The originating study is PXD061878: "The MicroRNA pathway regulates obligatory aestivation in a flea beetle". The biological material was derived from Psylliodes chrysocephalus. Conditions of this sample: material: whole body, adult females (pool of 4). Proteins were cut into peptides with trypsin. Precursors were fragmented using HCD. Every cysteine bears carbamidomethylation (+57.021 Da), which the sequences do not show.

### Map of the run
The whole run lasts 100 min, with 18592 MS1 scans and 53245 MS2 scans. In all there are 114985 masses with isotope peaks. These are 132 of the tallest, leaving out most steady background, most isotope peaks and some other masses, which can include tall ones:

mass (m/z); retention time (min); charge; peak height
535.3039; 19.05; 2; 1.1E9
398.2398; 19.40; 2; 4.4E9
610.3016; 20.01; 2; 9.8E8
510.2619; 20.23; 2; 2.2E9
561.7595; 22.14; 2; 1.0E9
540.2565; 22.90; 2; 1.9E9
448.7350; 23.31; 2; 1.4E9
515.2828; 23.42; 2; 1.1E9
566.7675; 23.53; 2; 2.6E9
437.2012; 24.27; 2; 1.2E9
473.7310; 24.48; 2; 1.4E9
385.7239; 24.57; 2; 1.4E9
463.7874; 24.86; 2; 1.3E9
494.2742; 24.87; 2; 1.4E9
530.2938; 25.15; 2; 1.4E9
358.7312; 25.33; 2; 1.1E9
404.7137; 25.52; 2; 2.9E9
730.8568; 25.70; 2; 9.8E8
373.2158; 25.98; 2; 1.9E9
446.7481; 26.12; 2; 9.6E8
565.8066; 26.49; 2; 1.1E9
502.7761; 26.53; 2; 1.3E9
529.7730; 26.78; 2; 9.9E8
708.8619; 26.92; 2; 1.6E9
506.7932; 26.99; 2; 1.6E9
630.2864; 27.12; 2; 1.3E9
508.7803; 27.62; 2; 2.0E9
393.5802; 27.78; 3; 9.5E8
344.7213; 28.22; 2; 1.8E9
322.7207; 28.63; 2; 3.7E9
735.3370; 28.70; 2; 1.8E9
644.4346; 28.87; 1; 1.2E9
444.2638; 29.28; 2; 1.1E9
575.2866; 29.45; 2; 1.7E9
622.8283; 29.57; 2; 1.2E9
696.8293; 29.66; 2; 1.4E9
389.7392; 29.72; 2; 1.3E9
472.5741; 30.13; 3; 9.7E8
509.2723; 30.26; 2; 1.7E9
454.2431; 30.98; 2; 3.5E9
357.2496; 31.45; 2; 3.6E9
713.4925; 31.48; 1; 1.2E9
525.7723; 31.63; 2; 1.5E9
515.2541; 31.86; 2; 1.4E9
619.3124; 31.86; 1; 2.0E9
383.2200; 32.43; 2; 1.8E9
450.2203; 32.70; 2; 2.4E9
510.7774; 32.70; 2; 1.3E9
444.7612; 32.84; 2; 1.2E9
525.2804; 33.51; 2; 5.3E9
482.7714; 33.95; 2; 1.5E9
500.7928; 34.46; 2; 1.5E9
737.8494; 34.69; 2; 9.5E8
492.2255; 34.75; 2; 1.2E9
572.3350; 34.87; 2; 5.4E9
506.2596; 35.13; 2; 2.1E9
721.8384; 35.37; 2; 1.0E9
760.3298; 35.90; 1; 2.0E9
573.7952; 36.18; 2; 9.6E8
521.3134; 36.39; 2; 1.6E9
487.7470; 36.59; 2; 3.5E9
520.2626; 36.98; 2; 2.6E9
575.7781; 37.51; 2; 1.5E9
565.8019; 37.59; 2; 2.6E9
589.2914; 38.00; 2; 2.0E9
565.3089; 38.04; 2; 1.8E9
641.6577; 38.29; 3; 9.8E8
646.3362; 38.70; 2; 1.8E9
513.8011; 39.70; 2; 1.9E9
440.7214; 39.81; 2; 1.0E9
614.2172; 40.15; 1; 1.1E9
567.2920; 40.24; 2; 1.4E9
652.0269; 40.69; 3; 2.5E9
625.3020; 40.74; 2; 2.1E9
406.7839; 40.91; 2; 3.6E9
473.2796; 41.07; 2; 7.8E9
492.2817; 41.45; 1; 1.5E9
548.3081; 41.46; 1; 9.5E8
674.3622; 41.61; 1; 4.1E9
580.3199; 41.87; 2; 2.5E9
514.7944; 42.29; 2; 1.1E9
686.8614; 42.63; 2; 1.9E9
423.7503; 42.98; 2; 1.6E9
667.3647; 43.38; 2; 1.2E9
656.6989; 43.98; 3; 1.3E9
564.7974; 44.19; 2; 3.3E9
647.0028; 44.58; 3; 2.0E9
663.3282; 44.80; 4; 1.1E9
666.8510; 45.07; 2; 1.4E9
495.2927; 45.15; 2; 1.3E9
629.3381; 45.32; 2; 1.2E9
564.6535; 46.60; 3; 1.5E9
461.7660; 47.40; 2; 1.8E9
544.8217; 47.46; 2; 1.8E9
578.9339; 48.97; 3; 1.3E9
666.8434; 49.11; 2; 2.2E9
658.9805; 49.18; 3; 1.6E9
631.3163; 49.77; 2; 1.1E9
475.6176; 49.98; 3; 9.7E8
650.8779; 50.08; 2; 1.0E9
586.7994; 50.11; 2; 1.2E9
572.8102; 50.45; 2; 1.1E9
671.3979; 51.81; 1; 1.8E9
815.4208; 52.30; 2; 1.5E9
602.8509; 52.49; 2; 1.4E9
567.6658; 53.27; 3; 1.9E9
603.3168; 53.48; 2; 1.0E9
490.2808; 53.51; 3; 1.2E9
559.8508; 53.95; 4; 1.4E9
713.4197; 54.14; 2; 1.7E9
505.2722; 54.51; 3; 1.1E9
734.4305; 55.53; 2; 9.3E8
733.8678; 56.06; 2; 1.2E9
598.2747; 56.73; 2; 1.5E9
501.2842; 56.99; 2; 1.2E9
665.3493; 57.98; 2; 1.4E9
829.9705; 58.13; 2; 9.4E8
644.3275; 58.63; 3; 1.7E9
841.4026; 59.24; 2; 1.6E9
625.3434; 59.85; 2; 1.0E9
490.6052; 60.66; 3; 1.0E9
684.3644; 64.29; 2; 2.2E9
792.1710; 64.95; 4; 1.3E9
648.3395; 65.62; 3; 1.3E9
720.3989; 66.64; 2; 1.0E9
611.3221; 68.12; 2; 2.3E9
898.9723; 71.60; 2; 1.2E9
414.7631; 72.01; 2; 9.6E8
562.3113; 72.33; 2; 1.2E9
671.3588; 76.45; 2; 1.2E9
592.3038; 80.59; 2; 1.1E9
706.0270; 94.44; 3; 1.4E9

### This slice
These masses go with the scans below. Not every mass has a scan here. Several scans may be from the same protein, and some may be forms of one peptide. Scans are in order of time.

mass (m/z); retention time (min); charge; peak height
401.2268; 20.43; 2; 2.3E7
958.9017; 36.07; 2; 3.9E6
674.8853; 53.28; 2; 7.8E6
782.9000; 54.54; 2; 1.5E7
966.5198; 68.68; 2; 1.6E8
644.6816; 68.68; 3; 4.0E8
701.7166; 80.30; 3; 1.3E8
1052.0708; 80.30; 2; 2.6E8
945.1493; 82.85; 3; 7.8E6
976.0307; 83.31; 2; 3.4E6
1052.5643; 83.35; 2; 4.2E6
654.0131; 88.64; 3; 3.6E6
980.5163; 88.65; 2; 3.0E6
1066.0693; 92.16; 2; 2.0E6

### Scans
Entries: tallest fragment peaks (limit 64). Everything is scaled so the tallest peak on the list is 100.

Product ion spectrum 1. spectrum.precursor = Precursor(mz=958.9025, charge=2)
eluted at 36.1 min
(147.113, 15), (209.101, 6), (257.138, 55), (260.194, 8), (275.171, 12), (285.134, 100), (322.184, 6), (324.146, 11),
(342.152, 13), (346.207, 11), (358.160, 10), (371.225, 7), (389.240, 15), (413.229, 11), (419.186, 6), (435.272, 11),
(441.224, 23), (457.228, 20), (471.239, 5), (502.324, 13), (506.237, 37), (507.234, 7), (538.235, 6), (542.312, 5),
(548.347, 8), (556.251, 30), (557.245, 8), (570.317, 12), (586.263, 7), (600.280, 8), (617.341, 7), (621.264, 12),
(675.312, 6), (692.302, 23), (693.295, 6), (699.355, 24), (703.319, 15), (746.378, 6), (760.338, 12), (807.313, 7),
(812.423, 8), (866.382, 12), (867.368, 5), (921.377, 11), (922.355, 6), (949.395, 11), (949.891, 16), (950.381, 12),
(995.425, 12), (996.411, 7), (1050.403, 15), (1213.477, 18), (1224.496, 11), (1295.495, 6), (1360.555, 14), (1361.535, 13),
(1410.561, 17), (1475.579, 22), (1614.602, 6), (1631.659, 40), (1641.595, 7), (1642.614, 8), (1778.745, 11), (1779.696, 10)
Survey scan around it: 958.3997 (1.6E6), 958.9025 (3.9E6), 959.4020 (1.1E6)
Sequences that fit:
  HFGVDFYENDADCAQK at M+1	0.99
Explained peaks:
147.11  y1
275.17  y2
346.21  y3
506.24  y4
621.26  y5
692.30  y6
921.38  y8
1050.40  y9
1213.48  y10
1360.56  y11
1475.58  y12
1631.66  y14
1778.75  y15
285.13  b2
342.15  b3
441.22  b4
556.25  b5
703.32  b6
866.38  b7
995.43  b8
1224.50  b10
1410.56  b12
324.15  b3-H2O
538.24  b5-H2O
257.14  a2
413.23  a4
949.40  precursor-H2O++
949.89  precursor-NH3++

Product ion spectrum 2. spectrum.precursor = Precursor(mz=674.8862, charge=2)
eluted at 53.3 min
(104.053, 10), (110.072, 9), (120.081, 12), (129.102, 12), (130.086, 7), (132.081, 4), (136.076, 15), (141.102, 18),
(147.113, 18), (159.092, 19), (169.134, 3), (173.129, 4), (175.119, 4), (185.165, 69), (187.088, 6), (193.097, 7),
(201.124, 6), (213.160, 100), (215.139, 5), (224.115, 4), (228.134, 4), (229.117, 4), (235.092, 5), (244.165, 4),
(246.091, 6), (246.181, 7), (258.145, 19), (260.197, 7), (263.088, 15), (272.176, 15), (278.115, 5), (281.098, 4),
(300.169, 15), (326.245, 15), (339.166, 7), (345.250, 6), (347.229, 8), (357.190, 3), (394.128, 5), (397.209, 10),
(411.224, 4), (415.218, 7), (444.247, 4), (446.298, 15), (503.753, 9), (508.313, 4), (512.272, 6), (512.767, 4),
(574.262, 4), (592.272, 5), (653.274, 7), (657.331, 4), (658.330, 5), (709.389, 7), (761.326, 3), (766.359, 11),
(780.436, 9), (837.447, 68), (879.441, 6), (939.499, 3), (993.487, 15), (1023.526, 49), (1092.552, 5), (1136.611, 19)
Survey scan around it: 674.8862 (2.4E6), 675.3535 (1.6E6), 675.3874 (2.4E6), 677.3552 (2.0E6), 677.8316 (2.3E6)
Sequences that fit:
  LVIWGANSYVVK	0.99
Explained peaks:
147.11  y1
246.18  y2
345.25  y3
508.31  y4
709.39  y6
837.45  y8
1023.53  y9
512.27  y9++
1136.61  y10
213.16  b2
326.25  b3
129.10  y1-H2O
130.09  y1-NH3
503.75  y9-NH3++
185.17  a2
272.18  int IW-CO
300.17  int IW
357.19  int IWG
136.08  imm Y
159.09  imm W
Further peaks fit a co-eluting peptide: SGLVNLLCSQMK (2+), giving b3 258.15, y5 653.27, y6 766.36, y7 879.44, y8 993.49, y9 1092.55

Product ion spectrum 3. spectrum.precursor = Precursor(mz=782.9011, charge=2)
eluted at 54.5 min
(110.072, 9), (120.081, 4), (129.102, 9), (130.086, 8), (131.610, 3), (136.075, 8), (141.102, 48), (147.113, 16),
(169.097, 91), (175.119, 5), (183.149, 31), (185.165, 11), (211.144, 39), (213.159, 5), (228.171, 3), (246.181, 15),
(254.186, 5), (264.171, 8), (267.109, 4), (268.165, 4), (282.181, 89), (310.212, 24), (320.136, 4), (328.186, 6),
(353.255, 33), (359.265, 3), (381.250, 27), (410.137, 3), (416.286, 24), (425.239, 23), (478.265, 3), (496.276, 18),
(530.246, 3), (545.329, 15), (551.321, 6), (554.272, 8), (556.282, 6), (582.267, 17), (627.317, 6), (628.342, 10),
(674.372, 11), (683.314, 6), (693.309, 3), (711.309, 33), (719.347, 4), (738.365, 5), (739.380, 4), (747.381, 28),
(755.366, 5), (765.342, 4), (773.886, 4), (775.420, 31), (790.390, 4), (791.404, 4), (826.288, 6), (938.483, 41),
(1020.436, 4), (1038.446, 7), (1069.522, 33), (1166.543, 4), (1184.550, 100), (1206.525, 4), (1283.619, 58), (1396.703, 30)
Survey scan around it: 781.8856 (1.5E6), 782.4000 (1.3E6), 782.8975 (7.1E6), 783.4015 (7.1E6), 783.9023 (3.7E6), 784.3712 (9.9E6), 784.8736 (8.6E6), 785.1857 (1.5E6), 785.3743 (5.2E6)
Sequences that fit:
  APLVDMYTEEGLVK	0.99
Explained peaks:
147.11  y1
246.18  y2
359.27  y3
416.29  y4
545.33  y5
674.37  y6
775.42  y7
938.48  y8
1069.52  y9
1184.55  y10
1283.62  y11
1396.70  y12
747.38  y13++
169.10  b2
282.18  b3
381.25  b4
496.28  b5
627.32  b6
1206.53  b11
129.10  y1-H2O
130.09  y1-NH3
228.17  y2-H2O
1166.54  y10-H2O
264.17  b3-H2O
478.27  b5-H2O
141.10  a2
254.19  a3
353.26  a4
183.15  int PL-CO
185.17  int LV-CO
211.14  int PL
213.16  int LV
310.21  int PLV
328.19  int LVD
410.14  int DMY
425.24  int PLVD
556.28  int PLVDM
719.35  int PLVDMY
136.08  imm Y

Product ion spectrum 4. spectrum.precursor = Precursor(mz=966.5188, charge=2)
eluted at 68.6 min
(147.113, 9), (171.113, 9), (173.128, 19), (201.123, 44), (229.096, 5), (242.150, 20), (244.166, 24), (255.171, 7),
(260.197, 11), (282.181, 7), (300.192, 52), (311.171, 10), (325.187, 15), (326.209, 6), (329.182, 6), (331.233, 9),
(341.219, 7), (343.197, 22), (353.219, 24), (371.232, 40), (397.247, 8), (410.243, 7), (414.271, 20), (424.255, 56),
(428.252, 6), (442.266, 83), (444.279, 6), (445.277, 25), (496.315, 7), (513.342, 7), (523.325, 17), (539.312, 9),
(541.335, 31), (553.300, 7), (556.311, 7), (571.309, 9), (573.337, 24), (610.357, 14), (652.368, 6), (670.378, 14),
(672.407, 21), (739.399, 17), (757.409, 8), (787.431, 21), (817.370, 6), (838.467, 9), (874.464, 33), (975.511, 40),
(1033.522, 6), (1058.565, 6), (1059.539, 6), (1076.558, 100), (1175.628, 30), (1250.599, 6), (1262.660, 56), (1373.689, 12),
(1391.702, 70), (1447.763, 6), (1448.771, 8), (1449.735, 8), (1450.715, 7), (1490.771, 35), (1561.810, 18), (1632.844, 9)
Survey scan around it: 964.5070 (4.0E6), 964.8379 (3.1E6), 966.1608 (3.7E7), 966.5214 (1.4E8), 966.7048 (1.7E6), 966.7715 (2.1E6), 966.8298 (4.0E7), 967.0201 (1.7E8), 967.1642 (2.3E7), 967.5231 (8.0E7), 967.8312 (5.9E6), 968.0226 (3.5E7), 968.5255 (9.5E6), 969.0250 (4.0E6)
Sequences that fit:
  SLVAAVESVTTSDVQNALK	0.99
Explained peaks:
147.11  y1
260.20  y2
331.23  y3
445.28  y4
573.34  y5
672.41  y6
787.43  y7
874.46  y8
975.51  y9
1076.56  y10
1175.63  y11
1262.66  y12
1391.70  y13
1490.77  y14
1561.81  y15
1632.84  y16
201.12  b2
300.19  b3
371.23  b4
442.27  b5
541.34  b6
670.38  b7
757.41  b8
1058.57  b11
428.25  y4-NH3
556.31  y5-NH3
1059.54  y10-NH3
1373.69  y13-H2O
282.18  b3-H2O
353.22  b4-H2O
424.26  b5-H2O
523.33  b6-H2O
652.37  b7-H2O
739.40  b8-H2O
838.47  b9-H2O
173.13  a2
414.27  a5
513.34  a6
171.11  int VA
242.15  int VAA
341.22  int VAAV

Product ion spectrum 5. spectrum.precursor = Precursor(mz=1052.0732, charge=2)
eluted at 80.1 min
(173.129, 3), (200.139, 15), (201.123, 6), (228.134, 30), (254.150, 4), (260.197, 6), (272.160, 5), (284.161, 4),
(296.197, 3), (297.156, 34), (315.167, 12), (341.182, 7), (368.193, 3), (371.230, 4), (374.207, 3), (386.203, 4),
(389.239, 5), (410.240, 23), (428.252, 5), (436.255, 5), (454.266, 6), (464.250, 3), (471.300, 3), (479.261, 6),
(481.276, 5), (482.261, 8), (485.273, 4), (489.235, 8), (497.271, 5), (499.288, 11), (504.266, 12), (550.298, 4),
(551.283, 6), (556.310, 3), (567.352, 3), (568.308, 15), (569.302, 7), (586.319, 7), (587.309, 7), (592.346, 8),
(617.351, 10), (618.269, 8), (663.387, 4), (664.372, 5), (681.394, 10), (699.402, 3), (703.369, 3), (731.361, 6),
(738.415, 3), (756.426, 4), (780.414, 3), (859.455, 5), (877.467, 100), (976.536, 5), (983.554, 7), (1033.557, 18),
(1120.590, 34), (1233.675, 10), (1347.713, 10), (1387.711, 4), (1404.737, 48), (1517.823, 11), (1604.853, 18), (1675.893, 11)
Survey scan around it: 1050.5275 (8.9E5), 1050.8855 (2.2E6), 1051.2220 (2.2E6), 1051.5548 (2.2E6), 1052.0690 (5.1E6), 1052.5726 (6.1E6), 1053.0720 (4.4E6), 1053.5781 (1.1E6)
Sequences that fit:
  NLSLASIGNLSGVPYLDELK	0.99
Explained peaks:
260.20  y2
389.24  y3
504.27  y4
617.35  y5
780.41  y6
877.47  y7
976.54  y8
1033.56  y9
1120.59  y10
1233.68  y11
1347.71  y12
1404.74  y13
1517.82  y14
1604.85  y15
1675.89  y16
228.13  b2
315.17  b3
428.25  b4
499.29  b5
586.32  b6
699.40  b7
756.43  b8
983.55  b10
371.23  y3-H2O
859.46  y7-H2O
1387.71  y13-NH3
297.16  b3-H2O
410.24  b4-H2O
481.28  b5-H2O
482.26  b5-NH3
568.31  b6-H2O
681.39  b7-H2O
738.42  b8-H2O
200.14  a2
173.13  int LS-CO
201.12  int LS
254.15  int GVP
272.16  int SLA
341.18  int SGVP
374.21  int PYL
489.24  int PYLD
731.36  int PYLDEL

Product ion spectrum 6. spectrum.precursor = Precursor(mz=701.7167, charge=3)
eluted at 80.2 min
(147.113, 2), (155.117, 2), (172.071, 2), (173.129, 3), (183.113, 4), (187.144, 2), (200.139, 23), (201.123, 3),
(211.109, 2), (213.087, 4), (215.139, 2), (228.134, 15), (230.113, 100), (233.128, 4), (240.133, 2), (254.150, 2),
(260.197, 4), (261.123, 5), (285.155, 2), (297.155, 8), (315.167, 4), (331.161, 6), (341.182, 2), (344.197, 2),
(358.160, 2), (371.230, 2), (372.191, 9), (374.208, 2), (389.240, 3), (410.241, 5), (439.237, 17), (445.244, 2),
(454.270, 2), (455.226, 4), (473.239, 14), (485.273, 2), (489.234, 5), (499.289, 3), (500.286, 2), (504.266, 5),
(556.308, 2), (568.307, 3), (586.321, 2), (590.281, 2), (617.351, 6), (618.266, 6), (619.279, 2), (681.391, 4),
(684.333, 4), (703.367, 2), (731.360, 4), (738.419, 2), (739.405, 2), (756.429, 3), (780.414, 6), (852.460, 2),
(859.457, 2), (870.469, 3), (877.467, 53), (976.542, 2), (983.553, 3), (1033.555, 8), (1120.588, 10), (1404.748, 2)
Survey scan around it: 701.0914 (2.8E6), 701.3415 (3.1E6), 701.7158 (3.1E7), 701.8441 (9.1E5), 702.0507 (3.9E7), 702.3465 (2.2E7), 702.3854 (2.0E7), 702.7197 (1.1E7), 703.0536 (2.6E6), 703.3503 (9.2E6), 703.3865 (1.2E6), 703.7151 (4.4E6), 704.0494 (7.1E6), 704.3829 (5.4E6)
Same neutral mass as scan 5, in a different charge state and at about the same time. Recurring here: scan 5's y4, y5, y6, y7, y8, y9, y10 and y13.
Sequences that fit:
  NLSLASIGNLSGVPYLDELK	0.99
Explained peaks:
147.11  y1
260.20  y2
389.24  y3
504.27  y4
617.35  y5
780.41  y6
877.47  y7
439.24  y7++
976.54  y8
1033.56  y9
1120.59  y10
1404.75  y13
228.13  b2
315.17  b3
499.29  b5
586.32  b6
756.43  b8
870.47  b9
983.55  b10
371.23  y3-H2O
859.46  y7-H2O
211.11  b2-NH3
297.16  b3-H2O
410.24  b4-H2O
568.31  b6-H2O
681.39  b7-H2O
738.42  b8-H2O
739.41  b8-NH3
852.46  b9-H2O
200.14  a2
172.07  int GN
173.13  int LS-CO
183.11  int LS-H2O
201.12  int LS
233.13  int PY-CO
254.15  int GVP
261.12  int PY
285.16  int IGN
341.18  int SGVP
358.16  int LDE
372.19  int SIGN
374.21  int PYL
489.23  int PYLD
731.36  int PYLDEL

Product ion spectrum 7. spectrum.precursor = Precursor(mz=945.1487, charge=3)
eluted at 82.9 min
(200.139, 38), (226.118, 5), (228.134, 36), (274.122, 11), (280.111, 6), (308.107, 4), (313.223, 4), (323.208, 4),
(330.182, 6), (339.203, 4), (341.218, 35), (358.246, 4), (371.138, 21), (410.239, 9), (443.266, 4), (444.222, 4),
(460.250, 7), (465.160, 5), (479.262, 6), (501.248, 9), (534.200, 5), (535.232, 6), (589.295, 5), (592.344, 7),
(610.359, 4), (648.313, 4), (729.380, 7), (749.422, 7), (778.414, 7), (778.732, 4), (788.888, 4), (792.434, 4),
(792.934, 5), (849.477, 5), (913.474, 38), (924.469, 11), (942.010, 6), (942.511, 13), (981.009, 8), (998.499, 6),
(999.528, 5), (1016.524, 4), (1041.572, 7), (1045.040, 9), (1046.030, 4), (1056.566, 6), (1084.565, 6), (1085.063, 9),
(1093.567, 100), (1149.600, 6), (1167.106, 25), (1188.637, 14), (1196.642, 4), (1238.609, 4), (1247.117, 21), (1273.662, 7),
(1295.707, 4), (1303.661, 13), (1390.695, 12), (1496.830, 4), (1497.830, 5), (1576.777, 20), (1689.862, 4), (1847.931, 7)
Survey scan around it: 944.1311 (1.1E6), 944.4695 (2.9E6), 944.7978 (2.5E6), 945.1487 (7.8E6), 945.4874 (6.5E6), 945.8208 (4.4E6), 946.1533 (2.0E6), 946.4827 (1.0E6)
Sequences that fit:
  NLLCFPGALGTIWSDFKPQVEGLDR	0.99
Explained peaks:
460.25  y4
589.30  y5
913.47  y8
1041.57  y9
1188.64  y10
1303.66  y11
1390.70  y12
1576.78  y13
788.89  y13++
1689.86  y14
1847.93  y16
924.47  y16++
981.01  y17++
1016.52  y18++
1045.04  y19++
1093.57  y20++
1167.11  y21++
1247.12  y22++
228.13  b2
341.22  b3
501.25  b4
648.31  b5
1084.57  y20-H2O++
1085.06  y20-NH3++
1238.61  y22-NH3++
323.21  b3-H2O
200.14  a2
313.22  a3
226.12  int PQ
274.12  int LC
280.11  int CF-CO
308.11  int CF
339.20  int PGAL

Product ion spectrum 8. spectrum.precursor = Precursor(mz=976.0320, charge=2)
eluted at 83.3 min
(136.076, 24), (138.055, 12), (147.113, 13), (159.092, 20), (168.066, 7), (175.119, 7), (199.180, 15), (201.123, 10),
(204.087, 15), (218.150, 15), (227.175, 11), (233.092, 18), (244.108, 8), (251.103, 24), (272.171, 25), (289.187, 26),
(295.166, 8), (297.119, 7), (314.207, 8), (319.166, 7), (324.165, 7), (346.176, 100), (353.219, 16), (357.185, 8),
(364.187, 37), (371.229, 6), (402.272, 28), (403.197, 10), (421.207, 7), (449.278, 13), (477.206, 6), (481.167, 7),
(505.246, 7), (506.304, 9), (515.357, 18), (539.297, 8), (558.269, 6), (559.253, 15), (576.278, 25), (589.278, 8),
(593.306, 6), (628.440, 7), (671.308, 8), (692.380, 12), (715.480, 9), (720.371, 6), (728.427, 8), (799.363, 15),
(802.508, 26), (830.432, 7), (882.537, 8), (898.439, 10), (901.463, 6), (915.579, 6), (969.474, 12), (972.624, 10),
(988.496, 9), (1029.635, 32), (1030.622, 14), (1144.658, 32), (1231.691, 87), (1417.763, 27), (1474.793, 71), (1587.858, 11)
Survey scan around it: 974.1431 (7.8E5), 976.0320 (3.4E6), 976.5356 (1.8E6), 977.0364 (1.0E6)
Sequences that fit:
  YSLLGWSDGGISSIILAAK	0.99
Explained peaks:
147.11  y1
218.15  y2
289.19  y3
402.27  y4
515.36  y5
628.44  y6
715.48  y7
802.51  y8
915.58  y9
1029.64  y11
1144.66  y12
1231.69  y13
1417.76  y14
1474.79  y15
251.10  b2
364.19  b3
720.37  b6
201.12  y2-NH3
233.09  b2-H2O
346.18  b3-H2O
692.38  a6
199.18  int LL-CO
227.18  int LL
244.11  int GW
314.21  int SLL
371.23  int SLLG
136.08  imm Y
159.09  imm W

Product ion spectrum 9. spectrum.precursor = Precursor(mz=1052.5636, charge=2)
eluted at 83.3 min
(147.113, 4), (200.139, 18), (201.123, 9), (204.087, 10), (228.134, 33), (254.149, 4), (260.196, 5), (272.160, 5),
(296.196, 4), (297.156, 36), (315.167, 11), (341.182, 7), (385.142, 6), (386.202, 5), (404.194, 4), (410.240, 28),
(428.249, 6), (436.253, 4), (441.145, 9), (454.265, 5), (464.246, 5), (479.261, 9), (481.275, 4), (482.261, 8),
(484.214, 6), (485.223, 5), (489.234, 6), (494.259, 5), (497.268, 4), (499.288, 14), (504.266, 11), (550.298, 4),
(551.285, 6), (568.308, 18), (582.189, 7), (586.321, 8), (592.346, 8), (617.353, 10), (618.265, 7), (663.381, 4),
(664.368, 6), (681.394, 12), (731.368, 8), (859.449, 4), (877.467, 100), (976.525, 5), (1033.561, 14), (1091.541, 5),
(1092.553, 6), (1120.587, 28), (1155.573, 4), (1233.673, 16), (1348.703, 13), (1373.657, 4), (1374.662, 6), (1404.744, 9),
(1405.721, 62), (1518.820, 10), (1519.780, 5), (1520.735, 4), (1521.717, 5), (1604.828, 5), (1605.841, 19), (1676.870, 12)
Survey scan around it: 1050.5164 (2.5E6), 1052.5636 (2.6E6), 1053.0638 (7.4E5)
Compared with scan 5, the neutral mass is about 0.98 Da heavier. Shared peaks include scan 5's y2, y4, y5, y7, y8, y9, y10 and y11. Moved by the same mass: that scan's y12 to 1348.70, y13 to 1405.72, y14 to 1518.82, y15 to 1605.84, y16 to 1676.87.
Sequences that fit:
  NLSLASIGN(deam)LSGVPYLDELK	0.99
Explained peaks:
147.11  y1
260.20  y2
504.27  y4
617.35  y5
877.47  y7
976.53  y8
1033.56  y9
1120.59  y10
1233.67  y11
1348.70  y12
1405.72  y13
1518.82  y14
1605.84  y15
1676.87  y16
228.13  b2
315.17  b3
428.25  b4
499.29  b5
586.32  b6
859.45  y7-H2O
297.16  b3-H2O
410.24  b4-H2O
481.28  b5-H2O
482.26  b5-NH3
568.31  b6-H2O
681.39  b7-H2O
200.14  a2
201.12  int LS
254.15  int GVP
272.16  int SLA
341.18  int SGVP
489.23  int PYLD

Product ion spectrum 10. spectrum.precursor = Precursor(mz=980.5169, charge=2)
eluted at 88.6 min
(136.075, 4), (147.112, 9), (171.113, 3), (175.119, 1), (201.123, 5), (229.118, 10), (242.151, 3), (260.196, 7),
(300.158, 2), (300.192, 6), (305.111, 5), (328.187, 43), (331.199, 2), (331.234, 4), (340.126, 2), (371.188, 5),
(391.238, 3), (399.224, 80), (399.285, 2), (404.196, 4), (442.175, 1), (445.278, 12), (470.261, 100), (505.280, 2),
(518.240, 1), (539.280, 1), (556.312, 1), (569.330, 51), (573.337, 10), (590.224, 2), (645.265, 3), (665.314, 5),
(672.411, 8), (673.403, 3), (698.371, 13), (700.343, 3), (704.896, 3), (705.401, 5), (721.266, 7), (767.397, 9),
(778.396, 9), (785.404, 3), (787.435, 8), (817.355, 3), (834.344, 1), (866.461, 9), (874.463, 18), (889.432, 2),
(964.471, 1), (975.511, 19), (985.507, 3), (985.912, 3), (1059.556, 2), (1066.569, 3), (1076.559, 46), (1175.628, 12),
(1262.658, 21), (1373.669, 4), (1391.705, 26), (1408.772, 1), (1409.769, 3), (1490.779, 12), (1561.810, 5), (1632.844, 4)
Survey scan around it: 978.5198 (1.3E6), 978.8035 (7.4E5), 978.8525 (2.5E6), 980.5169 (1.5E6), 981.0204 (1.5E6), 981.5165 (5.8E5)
Compared with scan 4, this peptide measures about 28.00 Da heavier. Recurring here: that scan's y9, y10, y11, y12, y13, y14, y15 and y16. Shifted by that mass: that scan's b2 to 229.12, b3 to 328.19, b4 to 399.22, b5 to 470.26, b6 to 569.33.
Sequences that fit:
  (fo)-SLVAAVESVTTSDVQNALK	0.85
  other	0.15
Explained peaks:
147.11  y1
260.20  y2
331.23  y3
445.28  y4
573.34  y5
787.44  y7
874.46  y8
975.51  y9
1076.56  y10
1175.63  y11
1262.66  y12
1391.71  y13
1490.78  y14
1561.81  y15
1632.84  y16
866.46  y17++
229.12  b2
328.19  b3
399.22  b4
470.26  b5
569.33  b6
698.37  b7
785.40  b8
556.31  y5-NH3
767.40  b8-H2O
201.12  a2
300.19  a3
171.11  int VA
242.15  int VAA
300.16  int AVE

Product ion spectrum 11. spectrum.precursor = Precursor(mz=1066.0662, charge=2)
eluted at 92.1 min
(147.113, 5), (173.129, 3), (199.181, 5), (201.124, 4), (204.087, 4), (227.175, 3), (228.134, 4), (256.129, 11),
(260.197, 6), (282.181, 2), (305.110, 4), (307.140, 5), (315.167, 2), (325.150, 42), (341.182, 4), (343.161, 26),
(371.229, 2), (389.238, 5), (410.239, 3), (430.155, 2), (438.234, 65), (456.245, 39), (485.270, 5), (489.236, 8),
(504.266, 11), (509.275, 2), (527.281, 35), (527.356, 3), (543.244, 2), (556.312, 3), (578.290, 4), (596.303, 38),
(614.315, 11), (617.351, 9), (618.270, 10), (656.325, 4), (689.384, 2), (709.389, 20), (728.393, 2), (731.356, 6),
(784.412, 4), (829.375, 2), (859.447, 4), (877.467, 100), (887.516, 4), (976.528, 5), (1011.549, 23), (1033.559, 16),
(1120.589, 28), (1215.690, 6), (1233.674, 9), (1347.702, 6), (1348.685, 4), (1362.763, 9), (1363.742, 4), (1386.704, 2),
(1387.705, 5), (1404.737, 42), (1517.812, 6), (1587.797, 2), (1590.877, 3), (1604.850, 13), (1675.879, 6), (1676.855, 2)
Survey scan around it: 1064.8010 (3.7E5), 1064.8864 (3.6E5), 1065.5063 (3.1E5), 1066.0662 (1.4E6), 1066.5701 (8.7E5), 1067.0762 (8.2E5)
Relative to scan 5, this peptide measures about 27.99 Da heavier. Recurring here: that scan's y8, y9, y10, y11, y13, y14, y15 and y16. Moved by the same mass: that scan's b3 to 343.16, b4 to 456.25, b5 to 527.28, b6 to 614.32, b8 to 784.41.
Sequences that fit:
  (fo)-NLSLASIGNLSGVPYLDELK	0.90
Explained peaks:
147.11  y1
260.20  y2
389.24  y3
504.27  y4
617.35  y5
877.47  y7
976.53  y8
1033.56  y9
1120.59  y10
1233.67  y11
1404.74  y13
1517.81  y14
1604.85  y15
1675.88  y16
256.13  b2
343.16  b3
456.25  b4
527.28  b5
614.32  b6
784.41  b8
1011.55  b10
371.23  y3-H2O
859.45  y7-H2O
1387.71  y13-NH3
325.15  b3-H2O
438.23  b4-H2O
509.28  b5-H2O
596.30  b6-H2O
709.39  b7-H2O
228.13  a2
315.17  a3
173.13  int LS-CO
201.12  int LS
341.18  int SGVP
489.24  int PYLD
731.36  int PYLDEL

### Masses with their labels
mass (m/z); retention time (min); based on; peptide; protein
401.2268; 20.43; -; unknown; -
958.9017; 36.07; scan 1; HFGVDFYENDADCAQK at M+1; AB hydrolase-1 domain-containing protein (A0A9P0D9W1)
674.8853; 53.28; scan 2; LVIWGANSYVVK; AB hydrolase-1 domain-containing protein (A0A9P0D9W1)
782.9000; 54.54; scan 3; APLVDMYTEEGLVK; AB hydrolase-1 domain-containing protein (A0A9P0D9W1)
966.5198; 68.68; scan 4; SLVAAVESVTTSDVQNALK; Cytochrome b-c1 complex subunit 2, mitochondrial (A0A9P0G6Y1)
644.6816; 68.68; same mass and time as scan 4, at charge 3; SLVAAVESVTTSDVQNALK; Cytochrome b-c1 complex subunit 2, mitochondrial (A0A9P0G6Y1)
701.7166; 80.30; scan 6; NLSLASIGNLSGVPYLDELK; Cytochrome b-c1 complex subunit 2, mitochondrial (A0A9P0G6Y1)
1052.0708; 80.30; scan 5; NLSLASIGNLSGVPYLDELK; Cytochrome b-c1 complex subunit 2, mitochondrial (A0A9P0G6Y1)
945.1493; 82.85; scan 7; NLLCFPGALGTIWSDFKPQVEGLDR; AB hydrolase-1 domain-containing protein (A0A9P0D9W1)
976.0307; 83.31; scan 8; YSLLGWSDGGISSIILAAK; AB hydrolase-1 domain-containing protein (A0A9P0D9W1)
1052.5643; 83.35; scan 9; NLSLASIGN(deam)LSGVPYLDELK; Cytochrome b-c1 complex subunit 2, mitochondrial (A0A9P0G6Y1)
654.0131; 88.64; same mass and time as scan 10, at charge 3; (fo)-SLVAAVESVTTSDVQNALK; Cytochrome b-c1 complex subunit 2, mitochondrial (A0A9P0G6Y1)
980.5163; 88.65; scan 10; (fo)-SLVAAVESVTTSDVQNALK; Cytochrome b-c1 complex subunit 2, mitochondrial (A0A9P0G6Y1)
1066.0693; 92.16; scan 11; (fo)-NLSLASIGNLSGVPYLDELK; Cytochrome b-c1 complex subunit 2, mitochondrial (A0A9P0G6Y1)

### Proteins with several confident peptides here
- Scans 1, 2, 3, 7 and 8: 5 peptides of AB hydrolase-1 domain-containing protein (PSYICH_LOCUS13468, A0A9P0D9W1). These scans cover residues 54-78, 100-115, 125-143, 151-162 and 183-196 of its 283 residues.
- Scans 4, 5, 6, 9, 10 and 11: 2 peptides of Cytochrome b-c1 complex subunit 2, mitochondrial (PSYICH_LOCUS1411, A0A9P0G6Y1). These scans cover residues 400-418 and 423-442 of its 442 residues.